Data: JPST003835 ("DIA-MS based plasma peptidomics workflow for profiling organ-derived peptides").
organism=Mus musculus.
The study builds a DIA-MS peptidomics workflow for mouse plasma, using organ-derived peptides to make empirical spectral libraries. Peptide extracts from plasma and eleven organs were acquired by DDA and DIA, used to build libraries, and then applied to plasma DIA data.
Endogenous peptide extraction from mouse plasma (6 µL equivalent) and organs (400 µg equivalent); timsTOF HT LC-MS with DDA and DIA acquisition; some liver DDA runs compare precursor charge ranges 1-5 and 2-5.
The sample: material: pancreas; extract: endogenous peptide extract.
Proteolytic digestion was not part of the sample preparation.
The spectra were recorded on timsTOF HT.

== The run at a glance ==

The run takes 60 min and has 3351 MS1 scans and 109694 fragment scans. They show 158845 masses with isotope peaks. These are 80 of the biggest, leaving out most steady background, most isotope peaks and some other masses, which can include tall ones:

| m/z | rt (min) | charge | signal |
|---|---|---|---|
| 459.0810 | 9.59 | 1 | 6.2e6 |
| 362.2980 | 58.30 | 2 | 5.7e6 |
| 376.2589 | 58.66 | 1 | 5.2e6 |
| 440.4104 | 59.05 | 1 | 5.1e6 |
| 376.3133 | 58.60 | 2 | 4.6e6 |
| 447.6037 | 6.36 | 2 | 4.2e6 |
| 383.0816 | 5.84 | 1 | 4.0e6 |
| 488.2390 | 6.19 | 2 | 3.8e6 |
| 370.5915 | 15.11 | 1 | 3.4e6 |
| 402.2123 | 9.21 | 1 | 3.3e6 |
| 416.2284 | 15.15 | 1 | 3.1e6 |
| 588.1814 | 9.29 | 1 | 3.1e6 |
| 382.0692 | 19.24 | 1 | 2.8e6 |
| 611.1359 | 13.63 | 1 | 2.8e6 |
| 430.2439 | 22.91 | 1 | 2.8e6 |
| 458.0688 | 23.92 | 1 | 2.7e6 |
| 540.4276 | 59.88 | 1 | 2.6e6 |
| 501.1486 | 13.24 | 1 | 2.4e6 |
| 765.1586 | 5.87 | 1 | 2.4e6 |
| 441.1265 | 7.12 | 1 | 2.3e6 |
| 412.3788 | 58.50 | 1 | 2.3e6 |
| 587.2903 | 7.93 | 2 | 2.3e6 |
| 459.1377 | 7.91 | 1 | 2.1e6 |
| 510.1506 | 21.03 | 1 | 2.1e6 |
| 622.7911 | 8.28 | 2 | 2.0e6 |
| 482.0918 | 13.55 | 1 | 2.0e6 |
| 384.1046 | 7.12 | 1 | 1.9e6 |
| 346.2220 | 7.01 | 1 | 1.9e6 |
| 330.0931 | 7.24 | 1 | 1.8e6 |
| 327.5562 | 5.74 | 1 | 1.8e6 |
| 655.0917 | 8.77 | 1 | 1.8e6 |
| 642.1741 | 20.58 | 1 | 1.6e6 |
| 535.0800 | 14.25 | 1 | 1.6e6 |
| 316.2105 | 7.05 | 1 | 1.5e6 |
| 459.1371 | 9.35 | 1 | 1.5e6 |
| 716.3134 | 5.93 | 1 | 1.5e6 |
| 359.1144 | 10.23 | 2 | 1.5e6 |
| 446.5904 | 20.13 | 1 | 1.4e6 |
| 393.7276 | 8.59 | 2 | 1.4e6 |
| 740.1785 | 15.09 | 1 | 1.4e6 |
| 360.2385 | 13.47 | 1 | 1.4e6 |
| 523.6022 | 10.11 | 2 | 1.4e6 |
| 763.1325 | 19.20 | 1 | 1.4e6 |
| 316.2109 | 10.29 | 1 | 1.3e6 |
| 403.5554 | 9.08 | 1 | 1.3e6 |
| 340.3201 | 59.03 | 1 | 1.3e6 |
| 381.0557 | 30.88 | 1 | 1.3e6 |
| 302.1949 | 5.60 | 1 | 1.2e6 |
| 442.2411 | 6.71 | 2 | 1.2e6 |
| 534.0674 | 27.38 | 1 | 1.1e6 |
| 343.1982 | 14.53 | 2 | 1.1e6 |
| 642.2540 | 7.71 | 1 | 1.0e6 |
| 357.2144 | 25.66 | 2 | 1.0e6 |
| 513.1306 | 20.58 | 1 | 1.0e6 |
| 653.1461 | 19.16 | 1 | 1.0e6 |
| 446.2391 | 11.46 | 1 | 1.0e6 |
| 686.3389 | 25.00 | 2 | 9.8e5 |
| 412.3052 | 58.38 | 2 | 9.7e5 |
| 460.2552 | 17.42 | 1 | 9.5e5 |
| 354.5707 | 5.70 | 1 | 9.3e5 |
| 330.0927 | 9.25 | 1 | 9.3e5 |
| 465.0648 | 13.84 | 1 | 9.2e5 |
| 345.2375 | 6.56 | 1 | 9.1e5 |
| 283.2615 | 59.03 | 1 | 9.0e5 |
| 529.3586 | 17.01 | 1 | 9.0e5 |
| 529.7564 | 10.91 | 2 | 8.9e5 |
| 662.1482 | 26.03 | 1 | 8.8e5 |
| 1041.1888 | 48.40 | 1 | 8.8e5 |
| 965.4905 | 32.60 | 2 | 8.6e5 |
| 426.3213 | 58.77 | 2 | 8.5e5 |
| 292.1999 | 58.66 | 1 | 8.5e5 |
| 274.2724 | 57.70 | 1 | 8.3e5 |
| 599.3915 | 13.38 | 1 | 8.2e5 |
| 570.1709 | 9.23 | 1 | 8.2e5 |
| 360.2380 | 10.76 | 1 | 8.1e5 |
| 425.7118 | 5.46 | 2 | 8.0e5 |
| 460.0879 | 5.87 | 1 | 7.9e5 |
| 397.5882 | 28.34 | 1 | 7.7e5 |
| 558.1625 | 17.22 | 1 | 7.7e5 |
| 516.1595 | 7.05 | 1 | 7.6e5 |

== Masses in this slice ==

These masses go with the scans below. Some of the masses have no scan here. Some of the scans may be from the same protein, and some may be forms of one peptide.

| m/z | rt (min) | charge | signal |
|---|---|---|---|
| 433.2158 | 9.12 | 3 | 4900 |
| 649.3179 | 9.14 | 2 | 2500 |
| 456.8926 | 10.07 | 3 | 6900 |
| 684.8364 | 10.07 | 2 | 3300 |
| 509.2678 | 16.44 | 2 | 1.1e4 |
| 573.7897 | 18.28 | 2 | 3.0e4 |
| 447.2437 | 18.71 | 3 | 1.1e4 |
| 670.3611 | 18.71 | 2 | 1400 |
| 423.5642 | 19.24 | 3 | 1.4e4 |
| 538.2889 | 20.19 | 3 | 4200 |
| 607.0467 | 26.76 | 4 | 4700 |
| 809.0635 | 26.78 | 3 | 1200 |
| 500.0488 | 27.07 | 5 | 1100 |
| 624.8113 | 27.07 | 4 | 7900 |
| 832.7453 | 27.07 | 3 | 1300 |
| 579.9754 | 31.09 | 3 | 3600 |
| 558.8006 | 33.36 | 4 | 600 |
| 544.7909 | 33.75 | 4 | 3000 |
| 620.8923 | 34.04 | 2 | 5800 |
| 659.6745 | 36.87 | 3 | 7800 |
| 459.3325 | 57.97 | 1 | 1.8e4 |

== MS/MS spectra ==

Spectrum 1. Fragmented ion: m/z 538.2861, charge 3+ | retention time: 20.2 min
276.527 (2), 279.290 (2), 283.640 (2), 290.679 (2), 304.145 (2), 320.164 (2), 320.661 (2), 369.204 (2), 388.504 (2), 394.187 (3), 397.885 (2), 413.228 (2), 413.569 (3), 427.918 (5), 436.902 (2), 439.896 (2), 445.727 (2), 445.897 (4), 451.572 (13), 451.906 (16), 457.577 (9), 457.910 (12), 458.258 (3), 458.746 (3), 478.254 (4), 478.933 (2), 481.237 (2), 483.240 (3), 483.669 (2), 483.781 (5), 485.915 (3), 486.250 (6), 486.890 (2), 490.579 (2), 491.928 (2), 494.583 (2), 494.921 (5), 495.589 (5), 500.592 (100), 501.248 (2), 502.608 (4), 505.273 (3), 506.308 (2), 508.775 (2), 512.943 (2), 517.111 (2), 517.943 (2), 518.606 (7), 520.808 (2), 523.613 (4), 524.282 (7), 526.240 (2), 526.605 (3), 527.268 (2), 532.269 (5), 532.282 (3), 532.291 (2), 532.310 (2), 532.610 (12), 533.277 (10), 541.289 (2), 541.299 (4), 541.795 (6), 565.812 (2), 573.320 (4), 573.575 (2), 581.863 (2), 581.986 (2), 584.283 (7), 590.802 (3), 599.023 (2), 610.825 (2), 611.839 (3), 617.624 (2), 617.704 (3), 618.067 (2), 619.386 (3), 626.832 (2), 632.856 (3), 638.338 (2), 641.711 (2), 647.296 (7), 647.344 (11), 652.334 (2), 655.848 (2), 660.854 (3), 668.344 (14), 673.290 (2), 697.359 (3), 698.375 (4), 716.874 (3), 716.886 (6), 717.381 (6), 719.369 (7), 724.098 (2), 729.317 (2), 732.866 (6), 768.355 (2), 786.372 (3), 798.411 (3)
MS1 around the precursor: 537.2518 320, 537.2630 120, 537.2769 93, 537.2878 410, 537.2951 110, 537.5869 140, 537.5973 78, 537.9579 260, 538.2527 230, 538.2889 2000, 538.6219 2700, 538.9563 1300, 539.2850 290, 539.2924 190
Likeliest peptide: YRYTLLRDRDEL - high
From: Endoplasmic reticulum resident protein 44 (Erp44, Q9D1Q6)
Assignments:
668.344  b10-NH3^2
532.610  parent-NH3^3
647.344  y10^2
647.296  y5
584.283  b4
732.866  b11-NH3^2
716.886  y11-NH3^2
483.781  b7^2
532.269  y4
532.282  parent-H2O^3
786.372  y6-NH3
458.746  y7^2
697.359  b5
483.240  b3
638.338  y10-H2O^2
565.812  y9^2
283.640  b4-H2O^2
532.291  b8-H2O^2
610.825  b9-NH3^2
541.289  b8^2

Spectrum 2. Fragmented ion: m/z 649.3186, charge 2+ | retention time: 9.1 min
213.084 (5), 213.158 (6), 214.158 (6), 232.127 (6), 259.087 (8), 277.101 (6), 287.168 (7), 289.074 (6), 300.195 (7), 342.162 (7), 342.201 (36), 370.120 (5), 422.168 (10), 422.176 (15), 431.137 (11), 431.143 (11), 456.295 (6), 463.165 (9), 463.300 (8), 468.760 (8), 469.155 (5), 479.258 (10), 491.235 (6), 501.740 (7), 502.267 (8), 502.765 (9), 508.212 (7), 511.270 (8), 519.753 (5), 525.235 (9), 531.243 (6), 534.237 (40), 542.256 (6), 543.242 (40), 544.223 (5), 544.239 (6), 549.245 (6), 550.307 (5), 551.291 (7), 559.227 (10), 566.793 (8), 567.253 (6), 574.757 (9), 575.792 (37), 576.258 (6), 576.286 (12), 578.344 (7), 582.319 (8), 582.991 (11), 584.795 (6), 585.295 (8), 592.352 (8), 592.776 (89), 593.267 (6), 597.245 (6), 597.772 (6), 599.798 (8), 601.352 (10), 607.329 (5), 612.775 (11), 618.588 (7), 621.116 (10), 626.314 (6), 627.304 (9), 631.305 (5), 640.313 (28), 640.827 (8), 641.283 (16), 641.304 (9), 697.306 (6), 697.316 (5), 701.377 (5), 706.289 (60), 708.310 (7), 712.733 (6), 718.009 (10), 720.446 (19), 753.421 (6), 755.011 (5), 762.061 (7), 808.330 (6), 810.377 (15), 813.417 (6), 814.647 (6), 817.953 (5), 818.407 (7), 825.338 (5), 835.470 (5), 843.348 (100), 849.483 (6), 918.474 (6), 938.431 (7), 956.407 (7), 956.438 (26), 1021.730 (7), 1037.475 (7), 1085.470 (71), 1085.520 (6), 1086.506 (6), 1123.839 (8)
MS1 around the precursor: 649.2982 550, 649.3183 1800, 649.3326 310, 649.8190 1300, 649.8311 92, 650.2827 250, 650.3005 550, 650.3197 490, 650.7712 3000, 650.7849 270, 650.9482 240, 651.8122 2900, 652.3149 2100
Likeliest peptide: LVELHKDGEEE - high
From: Neuroendocrine convertase 2 (Pcsk2, P21661)
Assignments:
843.348  y7
592.776  y10^2
1085.470  y9
706.289  y6
534.237  y9-H2O^2
543.242  y9^2
575.792  b10^2
342.201  b3
640.313  parent-H2O^2
956.438  y8
720.446  b6
422.176  y7^2
431.143  internal-DGEE
479.258  internal-VELH
502.765  b9-NH3^2
463.165  y4
566.793  b10-H2O^2
592.352  b5
502.267  b9-H2O^2
259.087  y2-H2O
511.270  b9^2
938.431  y8-H2O
277.101  y2
213.158  b2
835.470  b7
825.338  y7-H2O

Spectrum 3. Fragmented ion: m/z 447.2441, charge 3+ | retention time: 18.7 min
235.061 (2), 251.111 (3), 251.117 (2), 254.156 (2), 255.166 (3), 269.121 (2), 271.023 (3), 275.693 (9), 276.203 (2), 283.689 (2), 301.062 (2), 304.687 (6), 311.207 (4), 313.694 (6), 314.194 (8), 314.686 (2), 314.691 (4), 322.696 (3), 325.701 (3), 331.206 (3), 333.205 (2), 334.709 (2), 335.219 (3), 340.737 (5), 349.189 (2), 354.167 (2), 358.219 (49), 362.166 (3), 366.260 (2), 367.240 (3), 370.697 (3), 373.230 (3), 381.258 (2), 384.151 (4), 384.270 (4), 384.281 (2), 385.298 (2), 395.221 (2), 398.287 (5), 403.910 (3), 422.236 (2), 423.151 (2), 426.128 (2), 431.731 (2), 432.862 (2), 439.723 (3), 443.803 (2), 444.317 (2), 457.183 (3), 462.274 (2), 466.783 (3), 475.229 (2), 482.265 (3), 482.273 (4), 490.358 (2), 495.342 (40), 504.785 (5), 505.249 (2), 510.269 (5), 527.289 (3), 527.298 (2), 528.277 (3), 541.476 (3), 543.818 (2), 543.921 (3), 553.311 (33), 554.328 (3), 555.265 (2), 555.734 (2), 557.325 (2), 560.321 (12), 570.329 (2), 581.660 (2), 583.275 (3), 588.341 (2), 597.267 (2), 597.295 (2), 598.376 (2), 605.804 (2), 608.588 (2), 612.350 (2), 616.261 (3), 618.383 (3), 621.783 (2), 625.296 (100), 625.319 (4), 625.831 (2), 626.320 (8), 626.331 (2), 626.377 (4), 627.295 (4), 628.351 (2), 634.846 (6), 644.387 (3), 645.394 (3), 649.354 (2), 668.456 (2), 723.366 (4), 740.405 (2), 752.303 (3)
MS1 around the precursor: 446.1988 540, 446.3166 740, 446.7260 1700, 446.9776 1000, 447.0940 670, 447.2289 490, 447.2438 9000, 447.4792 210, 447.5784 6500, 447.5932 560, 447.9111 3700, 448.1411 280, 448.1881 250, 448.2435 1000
Likeliest peptide: [-17.0265]-QLERDPRIKMA - high
From: Neuroendocrine convertase 2 (Pcsk2, P21661)
Assignments:
625.296  b5
358.219  y6^2
495.342  internal-PRIK
560.321  b9^2
510.269  b4
398.287  internal-RIK
482.273  a4
618.383  y5
439.723  b7^2
373.230  internal-IKM
349.189  y3
354.167  b3
462.274  y4
625.831  b10^2
626.331  b10^2 iso1

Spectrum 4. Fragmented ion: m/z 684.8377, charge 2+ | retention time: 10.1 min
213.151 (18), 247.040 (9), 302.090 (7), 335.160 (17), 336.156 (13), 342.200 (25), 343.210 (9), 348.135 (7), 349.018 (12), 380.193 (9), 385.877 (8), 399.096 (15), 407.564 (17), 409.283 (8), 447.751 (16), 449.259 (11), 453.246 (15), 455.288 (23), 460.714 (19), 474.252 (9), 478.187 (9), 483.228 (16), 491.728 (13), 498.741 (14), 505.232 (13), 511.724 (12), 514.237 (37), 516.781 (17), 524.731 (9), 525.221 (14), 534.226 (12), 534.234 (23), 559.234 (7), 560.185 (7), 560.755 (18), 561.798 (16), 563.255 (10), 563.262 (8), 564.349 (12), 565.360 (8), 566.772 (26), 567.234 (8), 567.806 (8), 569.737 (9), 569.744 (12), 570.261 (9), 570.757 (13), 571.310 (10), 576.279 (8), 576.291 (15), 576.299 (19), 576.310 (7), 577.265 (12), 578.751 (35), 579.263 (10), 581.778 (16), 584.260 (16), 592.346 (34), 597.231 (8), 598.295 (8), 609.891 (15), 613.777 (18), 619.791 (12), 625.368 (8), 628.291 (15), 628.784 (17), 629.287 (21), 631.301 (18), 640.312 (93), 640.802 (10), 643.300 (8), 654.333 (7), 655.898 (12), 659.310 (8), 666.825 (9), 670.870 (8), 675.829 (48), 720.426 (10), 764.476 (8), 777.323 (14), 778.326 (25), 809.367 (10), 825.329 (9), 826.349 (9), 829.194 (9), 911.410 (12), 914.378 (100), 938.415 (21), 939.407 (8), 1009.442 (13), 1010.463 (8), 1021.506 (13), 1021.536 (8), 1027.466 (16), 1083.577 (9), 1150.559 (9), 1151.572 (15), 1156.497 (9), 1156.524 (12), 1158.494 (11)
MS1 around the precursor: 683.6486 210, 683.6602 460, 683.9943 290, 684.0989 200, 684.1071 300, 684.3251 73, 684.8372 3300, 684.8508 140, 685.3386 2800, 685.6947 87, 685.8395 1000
Compared with scan 2, this peptide measures about 71.04 Da heavier. Shared peaks include that scan's b3 and b5. Moved by the same mass: scan 2's y2 to 348.135 (y3 here), y6 to 777.323 (y7 here), y7 to 914.378 (y8 here), y8 to 1027.466 (y9 here), y9 to 1156.524 (y10 here).
Likeliest peptide: LVELHKDGEEEA - high
From: Neuroendocrine convertase 2 (Pcsk2, P21661)
Assignments:
914.378  y8
640.312  b11^2
675.829  parent-H2O^2
514.237  y9^2
578.751  y10^2
592.346  b5
342.200  b3
455.288  b4
631.301  b11-H2O^2
1027.466  y9
628.291  y11^2
777.323  y7
505.232  y9-H2O^2
1009.442  y9-H2O
569.744  y10-H2O^2
619.791  y11-NH3^2
1156.524  y10
564.349  a5
720.426  b6
1150.559  b10
380.193  internal-ELH
1021.536  b9
348.135  y3

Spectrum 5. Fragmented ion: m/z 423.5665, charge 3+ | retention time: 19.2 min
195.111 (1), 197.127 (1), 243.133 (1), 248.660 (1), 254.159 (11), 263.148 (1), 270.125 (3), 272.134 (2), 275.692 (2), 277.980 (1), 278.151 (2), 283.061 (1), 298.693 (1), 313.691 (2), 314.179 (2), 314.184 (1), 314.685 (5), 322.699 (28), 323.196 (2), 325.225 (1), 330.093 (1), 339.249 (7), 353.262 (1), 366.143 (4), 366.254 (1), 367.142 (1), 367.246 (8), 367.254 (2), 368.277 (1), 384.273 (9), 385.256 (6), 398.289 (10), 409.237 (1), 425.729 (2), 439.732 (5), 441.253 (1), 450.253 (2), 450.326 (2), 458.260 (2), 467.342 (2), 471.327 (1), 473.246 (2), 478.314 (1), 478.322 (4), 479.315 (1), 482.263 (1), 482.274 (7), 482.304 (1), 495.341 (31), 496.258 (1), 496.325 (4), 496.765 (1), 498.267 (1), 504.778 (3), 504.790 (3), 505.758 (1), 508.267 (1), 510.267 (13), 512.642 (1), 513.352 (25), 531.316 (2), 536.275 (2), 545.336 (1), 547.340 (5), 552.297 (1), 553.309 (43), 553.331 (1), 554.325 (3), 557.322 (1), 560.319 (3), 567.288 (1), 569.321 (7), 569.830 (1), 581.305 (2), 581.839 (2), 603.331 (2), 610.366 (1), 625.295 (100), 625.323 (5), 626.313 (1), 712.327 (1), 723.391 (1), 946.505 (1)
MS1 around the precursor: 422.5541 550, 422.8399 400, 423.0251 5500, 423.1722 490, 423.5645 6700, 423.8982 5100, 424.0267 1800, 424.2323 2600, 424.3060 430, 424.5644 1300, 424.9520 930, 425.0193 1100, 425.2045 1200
Relative to scan 3, this peptide measures about 71.03 Da lighter. The peaks in common include scan 3's b4, b5, b7^2 and b9^2. Shifted by that mass, divided by the ion's charge: scan 3's y3 to 278.151 (y2 here), y5 to 547.340 (y4 here), y6^2 to 322.699 (y5^2 here).
Likeliest peptide: [-17.0265]-QLERDPRIKM - high
From: Neuroendocrine convertase 2 (Pcsk2, P21661)
Assignments:
625.295  b5
495.341  internal-PRIK
322.699  y5^2
510.267  b4
398.289  internal-RIK
367.246  internal-PRI
482.274  a4
547.340  y4
439.732  b7^2
560.319  b9^2
278.151  y2
458.260  y7^2
314.184  y5-NH3^2
197.127  a2

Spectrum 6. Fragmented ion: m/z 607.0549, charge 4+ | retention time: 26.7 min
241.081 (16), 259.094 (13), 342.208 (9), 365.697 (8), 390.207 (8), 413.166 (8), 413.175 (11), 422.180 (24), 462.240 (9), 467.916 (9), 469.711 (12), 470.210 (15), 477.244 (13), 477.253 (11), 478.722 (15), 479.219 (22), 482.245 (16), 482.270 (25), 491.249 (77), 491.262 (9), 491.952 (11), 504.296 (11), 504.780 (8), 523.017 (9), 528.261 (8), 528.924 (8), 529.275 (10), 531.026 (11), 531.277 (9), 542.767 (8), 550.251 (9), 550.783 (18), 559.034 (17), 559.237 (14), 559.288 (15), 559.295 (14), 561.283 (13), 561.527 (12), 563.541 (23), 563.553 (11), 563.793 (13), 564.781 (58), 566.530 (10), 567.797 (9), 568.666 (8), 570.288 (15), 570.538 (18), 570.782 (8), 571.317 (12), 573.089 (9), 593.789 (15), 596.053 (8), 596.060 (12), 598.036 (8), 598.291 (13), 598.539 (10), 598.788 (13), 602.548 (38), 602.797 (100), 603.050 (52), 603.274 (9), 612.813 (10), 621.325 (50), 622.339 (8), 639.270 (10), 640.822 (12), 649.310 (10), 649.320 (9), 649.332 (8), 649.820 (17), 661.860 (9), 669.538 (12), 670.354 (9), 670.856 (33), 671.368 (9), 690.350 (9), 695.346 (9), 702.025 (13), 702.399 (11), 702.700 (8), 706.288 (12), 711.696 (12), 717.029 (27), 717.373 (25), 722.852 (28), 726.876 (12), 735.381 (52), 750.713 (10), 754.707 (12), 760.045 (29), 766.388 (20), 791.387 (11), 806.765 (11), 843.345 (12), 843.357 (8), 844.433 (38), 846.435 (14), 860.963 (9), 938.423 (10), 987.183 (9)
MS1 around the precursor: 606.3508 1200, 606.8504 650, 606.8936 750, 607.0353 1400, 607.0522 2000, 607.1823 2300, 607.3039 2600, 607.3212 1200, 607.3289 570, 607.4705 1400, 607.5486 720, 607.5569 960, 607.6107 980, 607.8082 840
Against scan 2, the neutral mass is about 1127.57 Da heavier. The peaks in common include that scan's y6, y7 and y7^2.
Likeliest peptide: ERPVFTNHFLVELHKDGEEE - high
From: Neuroendocrine convertase 2 (Pcsk2, P21661)
Assignments:
602.797  parent-NH3^4
491.249  b8^2
564.781  b9^2
603.050  parent-NH3^4 iso1
735.381  b12^2
621.325  b10^2
844.433  b7
602.548  parent-H2O^4
670.856  b11^2
760.045  b19^3
722.852  y12^2
717.029  b18^3
482.270  b4
422.180  y7^2
482.245  y12^3
559.288  internal-PVFTN
470.210  y8-NH3^2
478.722  y8^2
259.094  y2-H2O
706.288  y6
726.876  b12-NH3^2
469.711  y8-H2O^2
843.345  y7
791.387  y13^2
413.175  y7-H2O^2
938.423  y8-H2O
612.813  b10-NH3^2
661.860  b11-H2O^2
649.320  y11^2
365.697  b6^2

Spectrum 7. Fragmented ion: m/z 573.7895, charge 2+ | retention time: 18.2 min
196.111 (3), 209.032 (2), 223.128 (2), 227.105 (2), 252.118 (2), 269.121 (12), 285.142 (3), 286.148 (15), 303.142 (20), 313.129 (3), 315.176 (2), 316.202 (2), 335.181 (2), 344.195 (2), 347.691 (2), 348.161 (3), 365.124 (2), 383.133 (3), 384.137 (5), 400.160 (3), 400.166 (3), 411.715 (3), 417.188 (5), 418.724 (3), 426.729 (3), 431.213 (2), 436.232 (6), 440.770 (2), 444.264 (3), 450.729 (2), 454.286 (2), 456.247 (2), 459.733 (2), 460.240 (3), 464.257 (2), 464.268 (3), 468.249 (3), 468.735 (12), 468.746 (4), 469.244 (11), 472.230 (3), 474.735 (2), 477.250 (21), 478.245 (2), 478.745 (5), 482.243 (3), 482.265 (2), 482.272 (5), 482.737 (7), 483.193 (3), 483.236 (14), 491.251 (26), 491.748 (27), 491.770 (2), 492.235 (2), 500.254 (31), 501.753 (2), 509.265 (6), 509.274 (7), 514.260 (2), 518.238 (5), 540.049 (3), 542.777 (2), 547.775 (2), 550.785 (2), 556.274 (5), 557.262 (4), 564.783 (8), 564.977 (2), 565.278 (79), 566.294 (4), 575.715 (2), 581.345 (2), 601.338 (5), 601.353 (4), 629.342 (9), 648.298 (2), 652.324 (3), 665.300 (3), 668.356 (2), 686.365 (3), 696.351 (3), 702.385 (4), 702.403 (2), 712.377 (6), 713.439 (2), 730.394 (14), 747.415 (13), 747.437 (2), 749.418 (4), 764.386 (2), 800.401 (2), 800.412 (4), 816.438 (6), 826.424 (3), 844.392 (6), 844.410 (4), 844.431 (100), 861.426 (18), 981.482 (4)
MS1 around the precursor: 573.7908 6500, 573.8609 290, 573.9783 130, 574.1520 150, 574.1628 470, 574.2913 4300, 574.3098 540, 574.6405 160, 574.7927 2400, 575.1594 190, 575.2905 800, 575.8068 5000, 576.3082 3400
Against scan 6, the neutral mass is about 1278.63 Da lighter. Recurring here: scan 6's b4, b7 and b8^2.
Likeliest peptide: ERPVFTNHF - high
From: Neuroendocrine convertase 2 (Pcsk2, P21661)
Assignments:
844.431  b7
565.278  parent-NH3^2
500.254  y8-H2O^2
491.748  b8^2 iso1
491.251  b8^2
303.142  y2
861.426  y7
286.148  b2
730.394  b6
269.121  b2-NH3
629.342  b5
564.783  parent-H2O^2
482.737  b8-NH3^2
816.438  a7
509.265  y8^2
844.392  y7-NH3
712.377  b6-H2O
518.238  y4
417.188  y3
482.272  b4
981.482  b8
665.300  y5
696.351  internal-PVFTNH
826.424  b7-H2O
482.243  b8-H2O^2
400.160  y3-NH3
431.213  y7^2
464.257  b4-H2O
344.195  internal-PVF
764.386  y6
315.176  b5^2

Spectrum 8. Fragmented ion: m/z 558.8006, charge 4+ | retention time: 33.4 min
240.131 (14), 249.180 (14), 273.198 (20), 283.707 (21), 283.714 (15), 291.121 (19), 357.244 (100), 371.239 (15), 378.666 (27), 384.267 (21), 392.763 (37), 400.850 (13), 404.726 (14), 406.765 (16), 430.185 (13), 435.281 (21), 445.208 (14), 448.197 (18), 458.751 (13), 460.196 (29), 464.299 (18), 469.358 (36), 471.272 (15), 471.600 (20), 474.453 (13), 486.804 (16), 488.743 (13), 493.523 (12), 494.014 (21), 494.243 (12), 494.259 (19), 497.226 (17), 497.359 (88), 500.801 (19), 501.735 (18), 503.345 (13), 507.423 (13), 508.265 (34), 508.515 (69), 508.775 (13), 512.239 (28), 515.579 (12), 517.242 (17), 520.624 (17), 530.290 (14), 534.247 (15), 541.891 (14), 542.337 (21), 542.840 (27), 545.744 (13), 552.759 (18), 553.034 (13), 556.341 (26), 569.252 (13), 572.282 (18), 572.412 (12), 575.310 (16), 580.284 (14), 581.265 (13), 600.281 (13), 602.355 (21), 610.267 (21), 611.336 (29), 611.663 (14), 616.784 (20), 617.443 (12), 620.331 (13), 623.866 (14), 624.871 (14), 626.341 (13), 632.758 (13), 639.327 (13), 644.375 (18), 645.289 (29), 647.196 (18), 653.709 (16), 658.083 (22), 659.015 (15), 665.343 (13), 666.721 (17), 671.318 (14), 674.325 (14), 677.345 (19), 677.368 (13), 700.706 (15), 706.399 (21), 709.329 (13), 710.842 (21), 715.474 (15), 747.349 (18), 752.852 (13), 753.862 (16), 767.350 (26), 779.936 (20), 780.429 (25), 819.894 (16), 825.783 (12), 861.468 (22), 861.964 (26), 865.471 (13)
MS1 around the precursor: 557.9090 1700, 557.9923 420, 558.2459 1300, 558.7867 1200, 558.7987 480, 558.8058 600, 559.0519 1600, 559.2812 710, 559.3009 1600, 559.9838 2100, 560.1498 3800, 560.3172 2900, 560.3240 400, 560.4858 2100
Likeliest peptide: VRKLPFAEGLYHFYHNGLA - high
From: Neuroendocrine convertase 2 (Pcsk2, P21661)
Assignments:
497.359  b4
556.341  b10^2
861.964  b14^2 iso1
861.468  b14^2
710.842  y12^2
706.399  b12^2
384.267  b3
779.936  b13^2
677.345  b17^3
552.759  y9-NH3^2
819.894  y14^2
406.765  b7^2
471.272  b12^3
371.239  b6^2
674.325  y6
249.180  b4^2
620.331  b15^3
494.243  y5-NH3

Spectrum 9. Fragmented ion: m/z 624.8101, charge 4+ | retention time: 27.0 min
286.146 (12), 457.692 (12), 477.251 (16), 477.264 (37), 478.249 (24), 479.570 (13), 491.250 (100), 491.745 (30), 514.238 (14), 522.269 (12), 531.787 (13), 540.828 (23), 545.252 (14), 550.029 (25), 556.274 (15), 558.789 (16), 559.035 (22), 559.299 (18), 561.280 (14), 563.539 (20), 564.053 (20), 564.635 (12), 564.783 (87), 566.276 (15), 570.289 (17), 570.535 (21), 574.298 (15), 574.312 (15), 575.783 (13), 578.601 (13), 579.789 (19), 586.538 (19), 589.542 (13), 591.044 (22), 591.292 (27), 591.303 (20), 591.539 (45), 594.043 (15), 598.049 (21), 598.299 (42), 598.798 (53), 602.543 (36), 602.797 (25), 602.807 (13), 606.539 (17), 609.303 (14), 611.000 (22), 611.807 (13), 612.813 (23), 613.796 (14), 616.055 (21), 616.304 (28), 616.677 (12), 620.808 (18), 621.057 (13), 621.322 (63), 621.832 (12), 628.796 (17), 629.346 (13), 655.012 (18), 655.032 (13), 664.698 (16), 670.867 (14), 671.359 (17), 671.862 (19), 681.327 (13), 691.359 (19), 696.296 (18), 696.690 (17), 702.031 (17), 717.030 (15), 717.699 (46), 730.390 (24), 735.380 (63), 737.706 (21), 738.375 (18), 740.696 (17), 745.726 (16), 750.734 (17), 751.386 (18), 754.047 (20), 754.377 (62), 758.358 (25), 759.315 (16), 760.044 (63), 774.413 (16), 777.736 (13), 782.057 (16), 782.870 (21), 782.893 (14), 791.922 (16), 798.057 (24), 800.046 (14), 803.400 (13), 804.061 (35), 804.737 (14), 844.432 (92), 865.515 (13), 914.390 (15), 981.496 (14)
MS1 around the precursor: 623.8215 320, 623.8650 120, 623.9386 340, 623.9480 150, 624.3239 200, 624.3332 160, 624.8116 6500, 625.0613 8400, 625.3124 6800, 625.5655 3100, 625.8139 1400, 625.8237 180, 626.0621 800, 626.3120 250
Relative to scan 6, the neutral mass is about 71.02 Da heavier. Recurring here: that scan's b7, b8^2, b9^2, b10^2, b11^2, b12^2, b18^3 and b19^3. Shifted by that mass, divided by the ion's charge: that scan's y7^2 to 457.692 (y8^2 here), y8^2 to 514.238 (y9^2 here), y12^2 to 758.358 (y13^2 here).
Likeliest peptide: ERPVFTNHFLVELHKDGEEEA - high
From: Neuroendocrine convertase 2 (Pcsk2, P21661)
Assignments:
491.250  b8^2
844.432  b7
564.783  b9^2
735.380  b12^2
760.044  b19^3
621.322  b10^2
758.358  y13^2
730.390  b6
612.813  b10-NH3^2
737.706  y19^3
655.012  b16^3
759.315  y7-H2O
791.922  b13^2
717.030  b18^3
556.274  b9-NH3^2
914.390  y8
670.867  b11^2
981.496  b8
514.238  y9^2
629.346  b5
286.146  b2
457.692  y8^2
616.677  b15^3

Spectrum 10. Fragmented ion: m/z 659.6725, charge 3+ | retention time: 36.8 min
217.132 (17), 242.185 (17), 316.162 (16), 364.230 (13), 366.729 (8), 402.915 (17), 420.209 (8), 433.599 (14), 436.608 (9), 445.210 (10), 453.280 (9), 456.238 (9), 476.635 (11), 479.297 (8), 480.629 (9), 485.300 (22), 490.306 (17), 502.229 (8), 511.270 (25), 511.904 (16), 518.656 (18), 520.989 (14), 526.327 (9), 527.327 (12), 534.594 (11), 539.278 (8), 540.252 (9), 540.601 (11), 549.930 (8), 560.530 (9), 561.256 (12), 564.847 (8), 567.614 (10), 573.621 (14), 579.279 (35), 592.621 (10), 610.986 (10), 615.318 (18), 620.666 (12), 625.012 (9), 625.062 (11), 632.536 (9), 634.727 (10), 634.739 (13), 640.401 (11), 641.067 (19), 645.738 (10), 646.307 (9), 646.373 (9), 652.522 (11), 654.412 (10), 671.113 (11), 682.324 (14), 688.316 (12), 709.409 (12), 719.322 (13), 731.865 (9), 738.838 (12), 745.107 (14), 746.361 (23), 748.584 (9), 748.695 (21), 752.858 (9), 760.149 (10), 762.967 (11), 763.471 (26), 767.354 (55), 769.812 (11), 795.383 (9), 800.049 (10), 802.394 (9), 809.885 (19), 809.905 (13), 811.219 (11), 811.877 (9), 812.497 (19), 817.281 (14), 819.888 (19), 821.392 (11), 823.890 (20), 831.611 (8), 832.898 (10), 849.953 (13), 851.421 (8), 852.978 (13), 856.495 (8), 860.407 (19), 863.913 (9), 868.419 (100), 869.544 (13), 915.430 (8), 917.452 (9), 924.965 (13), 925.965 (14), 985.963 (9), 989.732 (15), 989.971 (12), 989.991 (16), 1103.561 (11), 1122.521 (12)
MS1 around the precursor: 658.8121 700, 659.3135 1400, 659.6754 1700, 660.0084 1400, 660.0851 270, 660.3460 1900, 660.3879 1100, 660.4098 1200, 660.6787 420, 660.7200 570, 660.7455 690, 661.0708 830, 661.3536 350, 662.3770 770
Likeliest peptide: KLPFAEGLYHFYHNGLA - high
From: Neuroendocrine convertase 2 (Pcsk2, P21661)
Assignments:
868.419  y15^2
579.279  y15^3
511.270  y5
746.361  y13^2
819.888  y14^2
242.185  b2
924.965  y16^2
561.256  y9^2
821.392  y7
802.394  b13^2
646.307  y11^2
856.495  b8

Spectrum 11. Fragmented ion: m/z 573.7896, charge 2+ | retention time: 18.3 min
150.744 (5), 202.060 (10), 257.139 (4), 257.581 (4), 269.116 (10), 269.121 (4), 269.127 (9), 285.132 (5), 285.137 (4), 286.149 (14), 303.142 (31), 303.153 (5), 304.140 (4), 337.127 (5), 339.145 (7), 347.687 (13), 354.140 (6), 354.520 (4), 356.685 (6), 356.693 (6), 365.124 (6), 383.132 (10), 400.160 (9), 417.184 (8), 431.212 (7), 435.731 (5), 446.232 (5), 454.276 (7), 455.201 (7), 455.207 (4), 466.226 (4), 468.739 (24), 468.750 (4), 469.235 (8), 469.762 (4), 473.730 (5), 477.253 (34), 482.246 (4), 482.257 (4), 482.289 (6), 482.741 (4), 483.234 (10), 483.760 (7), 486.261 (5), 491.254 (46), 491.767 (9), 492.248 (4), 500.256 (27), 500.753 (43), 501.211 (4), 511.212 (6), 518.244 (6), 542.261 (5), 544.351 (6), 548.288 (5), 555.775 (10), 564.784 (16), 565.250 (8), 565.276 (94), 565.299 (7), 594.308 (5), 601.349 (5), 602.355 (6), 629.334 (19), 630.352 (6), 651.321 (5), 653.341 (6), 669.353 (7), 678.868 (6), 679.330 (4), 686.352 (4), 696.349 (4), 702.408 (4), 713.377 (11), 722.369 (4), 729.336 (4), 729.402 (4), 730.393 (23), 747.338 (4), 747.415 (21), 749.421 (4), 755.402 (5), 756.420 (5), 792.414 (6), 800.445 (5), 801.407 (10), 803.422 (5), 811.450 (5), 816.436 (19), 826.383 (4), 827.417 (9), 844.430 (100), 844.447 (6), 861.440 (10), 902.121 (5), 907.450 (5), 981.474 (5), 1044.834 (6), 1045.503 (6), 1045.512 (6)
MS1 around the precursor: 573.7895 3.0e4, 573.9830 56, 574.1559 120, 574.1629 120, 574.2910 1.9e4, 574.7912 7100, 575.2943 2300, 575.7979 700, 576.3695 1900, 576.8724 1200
The same precursor as scan 7 and at about the same time. The peaks in common include scan 7's b7, b8, b8^2, y2, y3, y4, y7 and y7^2.
Likeliest peptide: ERPVFTNHF - fairly high
From: Neuroendocrine convertase 2 (Pcsk2, P21661)
Assignments:
844.430  b7
565.276  parent-NH3^2
491.254  b8^2
500.753  y8-NH3^2
303.142  y2
500.256  y8-H2O^2
730.393  b6
629.334  b5
816.436  a7
564.784  parent-H2O^2
286.149  b2
861.440  y7
269.127  b2-NH3
827.417  b7-NH3
400.160  y3-NH3
417.184  y3
431.212  y7^2
356.693  b6-H2O^2
518.244  y4
285.132  y2-H2O
981.474  b8
747.338  y6-NH3
482.741  b8-NH3^2
482.246  b8-H2O^2
501.211  y4-NH3

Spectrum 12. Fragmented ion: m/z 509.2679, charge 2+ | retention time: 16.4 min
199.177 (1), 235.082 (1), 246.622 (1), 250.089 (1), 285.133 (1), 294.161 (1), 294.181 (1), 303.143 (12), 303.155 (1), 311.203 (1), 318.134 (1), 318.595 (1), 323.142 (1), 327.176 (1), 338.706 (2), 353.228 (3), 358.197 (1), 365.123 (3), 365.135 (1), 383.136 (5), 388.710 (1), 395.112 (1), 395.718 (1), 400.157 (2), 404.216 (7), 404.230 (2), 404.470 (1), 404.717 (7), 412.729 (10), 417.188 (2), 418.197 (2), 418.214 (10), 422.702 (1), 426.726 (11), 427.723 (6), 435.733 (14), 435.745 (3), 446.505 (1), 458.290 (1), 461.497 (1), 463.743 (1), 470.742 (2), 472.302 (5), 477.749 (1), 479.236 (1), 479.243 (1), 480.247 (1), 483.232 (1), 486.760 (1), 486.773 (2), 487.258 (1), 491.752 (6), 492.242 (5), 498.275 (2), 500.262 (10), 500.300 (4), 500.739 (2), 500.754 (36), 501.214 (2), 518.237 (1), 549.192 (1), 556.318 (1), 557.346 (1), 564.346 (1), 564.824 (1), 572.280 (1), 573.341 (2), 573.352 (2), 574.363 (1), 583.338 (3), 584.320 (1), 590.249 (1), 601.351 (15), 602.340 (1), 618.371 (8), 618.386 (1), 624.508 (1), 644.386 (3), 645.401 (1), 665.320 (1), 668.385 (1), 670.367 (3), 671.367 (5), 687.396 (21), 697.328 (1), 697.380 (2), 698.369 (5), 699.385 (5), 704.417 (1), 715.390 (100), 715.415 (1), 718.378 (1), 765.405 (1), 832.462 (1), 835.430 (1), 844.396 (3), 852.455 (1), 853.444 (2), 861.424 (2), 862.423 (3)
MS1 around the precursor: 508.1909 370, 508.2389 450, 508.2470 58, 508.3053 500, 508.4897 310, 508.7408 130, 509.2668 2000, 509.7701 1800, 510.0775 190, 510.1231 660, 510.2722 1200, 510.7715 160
Compared with scan 7, this peptide measures about 129.04 Da lighter. Shared peaks include that scan's y2, y3, y4 and y7. Shifted by that mass: that scan's b4 to 353.228 (b3 here), b5 to 500.300 (b4 here), b6 to 601.351 (b5 here), b7 to 715.390 (b6 here), b8 to 852.455 (b7 here).
Likeliest peptide: RPVFTNHF - high
From: Neuroendocrine convertase 2 (Pcsk2, P21661)
Assignments:
715.390  b6
500.754  parent-NH3^2
687.396  a6
601.351  b5
303.143  y2
426.726  b7^2
418.214  b7-NH3^2
500.262  parent-H2O^2
698.369  b6-NH3
472.302  a4
500.300  b4
353.228  b3
583.338  b5-H2O
844.396  y7-NH3
573.352  a5
861.424  y7
400.157  y3-NH3
417.188  y3
697.380  b6-H2O
501.214  y4-NH3
584.320  b5-NH3
285.133  y2-H2O
518.237  y4
852.455  b7
835.430  b7-NH3
422.702  y7-NH3^2
358.197  b6^2

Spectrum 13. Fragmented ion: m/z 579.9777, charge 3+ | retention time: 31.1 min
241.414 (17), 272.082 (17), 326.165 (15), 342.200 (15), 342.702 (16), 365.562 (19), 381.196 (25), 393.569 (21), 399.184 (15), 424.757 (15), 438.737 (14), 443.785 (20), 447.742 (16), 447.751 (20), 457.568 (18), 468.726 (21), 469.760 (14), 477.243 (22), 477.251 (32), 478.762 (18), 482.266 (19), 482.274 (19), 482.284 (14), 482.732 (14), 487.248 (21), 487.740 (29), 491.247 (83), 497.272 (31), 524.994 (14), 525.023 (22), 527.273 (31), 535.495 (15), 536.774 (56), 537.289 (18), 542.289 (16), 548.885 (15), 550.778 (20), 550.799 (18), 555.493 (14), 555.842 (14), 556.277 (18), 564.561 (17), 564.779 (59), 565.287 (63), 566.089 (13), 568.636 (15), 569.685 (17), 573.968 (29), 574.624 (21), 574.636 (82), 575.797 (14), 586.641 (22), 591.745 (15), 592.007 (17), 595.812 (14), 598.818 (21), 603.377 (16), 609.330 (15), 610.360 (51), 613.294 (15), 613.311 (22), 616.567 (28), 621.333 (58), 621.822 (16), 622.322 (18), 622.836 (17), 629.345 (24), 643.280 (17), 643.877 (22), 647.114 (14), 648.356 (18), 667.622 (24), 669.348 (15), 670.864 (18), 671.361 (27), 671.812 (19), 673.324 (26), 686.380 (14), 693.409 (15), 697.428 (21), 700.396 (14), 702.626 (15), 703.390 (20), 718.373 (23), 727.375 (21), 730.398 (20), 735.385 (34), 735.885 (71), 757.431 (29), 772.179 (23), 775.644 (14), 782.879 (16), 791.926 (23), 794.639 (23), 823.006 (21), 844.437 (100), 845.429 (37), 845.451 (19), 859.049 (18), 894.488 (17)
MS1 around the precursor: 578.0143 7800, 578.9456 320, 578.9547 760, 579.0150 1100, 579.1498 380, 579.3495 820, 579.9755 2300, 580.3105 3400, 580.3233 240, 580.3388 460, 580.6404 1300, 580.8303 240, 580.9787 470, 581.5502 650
Compared with scan 11, this peptide measures about 591.35 Da heavier. The peaks in common include that scan's b5, b6, b7 and b8^2. Shifted by that mass: that scan's y2 to 894.488 (y7 here).
Likeliest peptide: ERPVFTNHFLVELH - high
From: Neuroendocrine convertase 2 (Pcsk2, P21661)
Assignments:
844.437  b7
491.247  b8^2
564.779  b9^2
621.333  b10^2
610.360  y5
735.385  b12^2
497.272  y4
757.431  y6
573.968  parent-H2O^3
671.361  b11^2 iso1
629.345  b5
718.373  y12-NH3^2
791.926  b13^2
730.398  b6
482.274  b4
670.864  b11^2
556.277  b9-NH3^2
894.488  y7
447.742  y7^2
669.348  y11-H2O^2
482.732  b8-NH3^2
438.737  y7-H2O^2

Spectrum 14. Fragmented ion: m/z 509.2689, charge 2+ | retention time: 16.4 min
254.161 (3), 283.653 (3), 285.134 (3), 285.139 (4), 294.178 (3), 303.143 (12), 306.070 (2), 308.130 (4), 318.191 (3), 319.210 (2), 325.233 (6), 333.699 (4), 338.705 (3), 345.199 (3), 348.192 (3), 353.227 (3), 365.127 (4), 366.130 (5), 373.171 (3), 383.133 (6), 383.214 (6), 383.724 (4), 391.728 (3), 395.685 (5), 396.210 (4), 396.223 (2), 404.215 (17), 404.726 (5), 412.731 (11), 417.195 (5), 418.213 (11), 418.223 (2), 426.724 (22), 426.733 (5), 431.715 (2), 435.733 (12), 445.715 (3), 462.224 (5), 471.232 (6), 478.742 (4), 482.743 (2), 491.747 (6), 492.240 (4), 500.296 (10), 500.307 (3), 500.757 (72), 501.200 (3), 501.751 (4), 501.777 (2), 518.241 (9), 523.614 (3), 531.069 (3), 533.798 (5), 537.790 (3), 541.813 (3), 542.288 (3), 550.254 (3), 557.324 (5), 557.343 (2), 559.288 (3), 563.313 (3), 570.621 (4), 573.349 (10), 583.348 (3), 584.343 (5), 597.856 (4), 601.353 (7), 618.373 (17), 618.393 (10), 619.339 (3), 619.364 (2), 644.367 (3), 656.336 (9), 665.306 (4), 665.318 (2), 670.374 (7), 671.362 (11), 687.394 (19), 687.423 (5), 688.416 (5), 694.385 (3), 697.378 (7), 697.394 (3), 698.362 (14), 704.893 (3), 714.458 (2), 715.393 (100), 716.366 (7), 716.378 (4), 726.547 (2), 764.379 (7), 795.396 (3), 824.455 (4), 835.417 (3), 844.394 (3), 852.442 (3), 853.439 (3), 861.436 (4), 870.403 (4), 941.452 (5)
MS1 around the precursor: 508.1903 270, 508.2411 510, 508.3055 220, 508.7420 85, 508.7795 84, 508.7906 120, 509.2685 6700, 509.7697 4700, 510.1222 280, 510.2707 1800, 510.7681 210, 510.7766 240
Same precursor as scan 12 and at about the same time. The peaks in common include scan 12's b5, b6, b7, b7^2, y2, y3, y4 and y7.
Likeliest peptide: RPVFTNHF - high
From: Neuroendocrine convertase 2 (Pcsk2, P21661)
Assignments:
715.393  b6
500.757  parent-NH3^2
426.724  b7^2
687.394  a6
698.362  b6-NH3
303.143  y2
418.213  b7-NH3^2
573.349  a5
500.296  b4
518.241  y4
764.379  y6
697.378  b6-H2O
601.353  b5
325.233  a3
417.195  y3
665.306  y5
824.455  a7
861.436  y7
353.227  b3
254.161  b2
844.394  y7-NH3
559.288  internal-PVFTN
285.134  y2-H2O
852.442  b7
348.192  internal-VFT
835.417  b7-NH3
501.200  y4-NH3

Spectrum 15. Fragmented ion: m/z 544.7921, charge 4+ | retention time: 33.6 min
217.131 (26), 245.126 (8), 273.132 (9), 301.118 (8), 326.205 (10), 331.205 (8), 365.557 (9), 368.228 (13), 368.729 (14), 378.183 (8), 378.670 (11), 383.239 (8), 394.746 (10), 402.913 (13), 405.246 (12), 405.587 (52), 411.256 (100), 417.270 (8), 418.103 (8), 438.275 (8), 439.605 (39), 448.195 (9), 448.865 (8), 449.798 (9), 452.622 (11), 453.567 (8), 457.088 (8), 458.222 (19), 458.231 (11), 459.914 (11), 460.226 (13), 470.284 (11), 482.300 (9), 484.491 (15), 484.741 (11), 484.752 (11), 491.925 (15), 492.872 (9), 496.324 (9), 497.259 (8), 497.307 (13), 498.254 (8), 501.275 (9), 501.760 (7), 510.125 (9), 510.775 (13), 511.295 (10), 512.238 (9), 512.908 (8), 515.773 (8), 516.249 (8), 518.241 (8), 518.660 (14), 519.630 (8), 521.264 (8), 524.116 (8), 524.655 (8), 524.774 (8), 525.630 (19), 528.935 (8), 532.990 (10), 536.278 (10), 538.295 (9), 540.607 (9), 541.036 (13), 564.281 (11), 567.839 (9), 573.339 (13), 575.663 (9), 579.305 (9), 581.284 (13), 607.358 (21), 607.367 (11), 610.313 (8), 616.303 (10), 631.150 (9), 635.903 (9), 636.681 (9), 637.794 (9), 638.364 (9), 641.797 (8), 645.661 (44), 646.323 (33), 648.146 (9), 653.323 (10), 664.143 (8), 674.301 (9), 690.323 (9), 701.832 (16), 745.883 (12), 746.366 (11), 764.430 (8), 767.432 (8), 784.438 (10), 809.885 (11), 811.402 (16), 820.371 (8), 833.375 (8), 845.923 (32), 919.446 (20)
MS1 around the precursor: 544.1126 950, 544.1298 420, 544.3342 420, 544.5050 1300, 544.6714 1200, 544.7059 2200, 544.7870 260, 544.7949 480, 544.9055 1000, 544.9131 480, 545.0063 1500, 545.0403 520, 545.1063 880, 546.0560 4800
Relative to scan 10, this peptide measures about 199.14 Da heavier. Shifted by that mass, divided by the ion's charge: that scan's y11^2 to 745.883 (y13^2 here), y13^2 to 845.923 (y15^2 here), y14^2 to 919.446 (y16^2 here), y15^3 to 645.661 (y17^3 here).
Likeliest peptide: KLPFAEGLYHFYHNGLAKA - fairly high
From: Neuroendocrine convertase 2 (Pcsk2, P21661)
Assignments:
645.661  y17^3
845.923  y15^2
919.446  y16^2
510.775  y9^2
573.339  y6
745.883  y13^2
564.281  y15^3
579.305  y10^2
501.275  b9-H2O^2
540.607  y14^3

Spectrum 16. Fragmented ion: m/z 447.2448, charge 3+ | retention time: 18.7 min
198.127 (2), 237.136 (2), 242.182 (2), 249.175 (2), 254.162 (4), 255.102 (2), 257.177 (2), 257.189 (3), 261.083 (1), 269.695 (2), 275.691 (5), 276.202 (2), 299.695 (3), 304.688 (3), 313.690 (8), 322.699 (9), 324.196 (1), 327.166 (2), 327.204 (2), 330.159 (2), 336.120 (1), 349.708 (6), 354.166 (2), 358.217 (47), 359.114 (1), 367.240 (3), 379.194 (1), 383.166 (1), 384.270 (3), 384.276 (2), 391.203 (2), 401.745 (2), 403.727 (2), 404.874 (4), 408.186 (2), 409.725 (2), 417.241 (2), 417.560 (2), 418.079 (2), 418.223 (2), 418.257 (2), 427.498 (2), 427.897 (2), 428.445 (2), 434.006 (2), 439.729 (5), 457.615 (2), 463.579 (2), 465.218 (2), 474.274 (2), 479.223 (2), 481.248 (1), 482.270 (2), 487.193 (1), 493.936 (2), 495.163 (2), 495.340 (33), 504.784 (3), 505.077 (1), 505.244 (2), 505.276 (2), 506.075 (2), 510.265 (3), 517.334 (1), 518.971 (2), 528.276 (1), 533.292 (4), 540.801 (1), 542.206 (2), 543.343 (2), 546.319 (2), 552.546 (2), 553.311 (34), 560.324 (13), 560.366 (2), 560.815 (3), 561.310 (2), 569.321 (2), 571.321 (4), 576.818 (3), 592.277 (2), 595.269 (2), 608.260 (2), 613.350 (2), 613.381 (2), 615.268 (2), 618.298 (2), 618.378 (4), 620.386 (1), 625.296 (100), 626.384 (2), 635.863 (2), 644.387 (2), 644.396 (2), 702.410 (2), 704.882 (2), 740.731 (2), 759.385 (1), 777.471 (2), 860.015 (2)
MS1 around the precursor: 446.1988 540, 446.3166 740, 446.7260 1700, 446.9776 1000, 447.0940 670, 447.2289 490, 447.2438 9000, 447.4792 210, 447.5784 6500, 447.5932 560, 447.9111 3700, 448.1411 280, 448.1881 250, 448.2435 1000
The same precursor as scan 3 and at about the same time. Recurring here: that scan's b3, b4, b5, b7^2, b9^2, y5 and y6^2.
Likeliest peptide: [-17.0265]-QLERDPRIKMA - high
From: Neuroendocrine convertase 2 (Pcsk2, P21661)
Assignments:
625.296  b5
358.217  y6^2
495.340  internal-PRIK
560.324  b9^2
349.708  y6-NH3^2
439.729  b7^2
254.162  internal-PR
618.378  y5
510.265  b4
482.270  a4
354.166  b3
626.384  internal-PRIKM

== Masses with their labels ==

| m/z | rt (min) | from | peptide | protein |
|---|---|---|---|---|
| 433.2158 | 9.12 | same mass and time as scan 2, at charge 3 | LVELHKDGEEE | Pcsk2 |
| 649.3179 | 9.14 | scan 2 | LVELHKDGEEE | Pcsk2 |
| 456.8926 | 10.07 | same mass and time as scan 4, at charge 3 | LVELHKDGEEEA | Pcsk2 |
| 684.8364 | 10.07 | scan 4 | LVELHKDGEEEA | Pcsk2 |
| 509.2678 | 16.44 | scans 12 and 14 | RPVFTNHF | Pcsk2 |
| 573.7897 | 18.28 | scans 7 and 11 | ERPVFTNHF | Pcsk2 |
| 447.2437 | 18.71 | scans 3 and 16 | [-17.0265]-QLERDPRIKMA | Pcsk2 |
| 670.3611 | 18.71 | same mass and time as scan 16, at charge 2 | [-17.0265]-QLERDPRIKMA | Pcsk2 |
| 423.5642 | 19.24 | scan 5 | [-17.0265]-QLERDPRIKM | Pcsk2 |
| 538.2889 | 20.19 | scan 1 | YRYTLLRDRDEL | Erp44 |
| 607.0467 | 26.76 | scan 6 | ERPVFTNHFLVELHKDGEEE | Pcsk2 |
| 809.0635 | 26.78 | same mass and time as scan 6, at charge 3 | ERPVFTNHFLVELHKDGEEE | Pcsk2 |
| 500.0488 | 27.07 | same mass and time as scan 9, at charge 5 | ERPVFTNHFLVELHKDGEEEA | Pcsk2 |
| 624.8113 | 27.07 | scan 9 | ERPVFTNHFLVELHKDGEEEA | Pcsk2 |
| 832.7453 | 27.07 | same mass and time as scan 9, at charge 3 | ERPVFTNHFLVELHKDGEEEA | Pcsk2 |
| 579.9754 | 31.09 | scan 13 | ERPVFTNHFLVELH | Pcsk2 |
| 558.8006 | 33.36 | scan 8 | VRKLPFAEGLYHFYHNGLA | Pcsk2 |
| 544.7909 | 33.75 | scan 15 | KLPFAEGLYHFYHNGLAKA | Pcsk2 |
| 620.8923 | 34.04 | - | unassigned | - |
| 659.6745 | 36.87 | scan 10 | KLPFAEGLYHFYHNGLA | Pcsk2 |
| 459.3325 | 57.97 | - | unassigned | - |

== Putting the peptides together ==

- Scans 2, 3, 4, 5, 6, 7, 8, 9, 10, 11, 12, 13, 14, 15 and 16: 12 peptides of Neuroendocrine convertase 2 (Pcsk2, P21661). These scans cover residues 25-45, 56-76 and 87-97 of its 637 residues.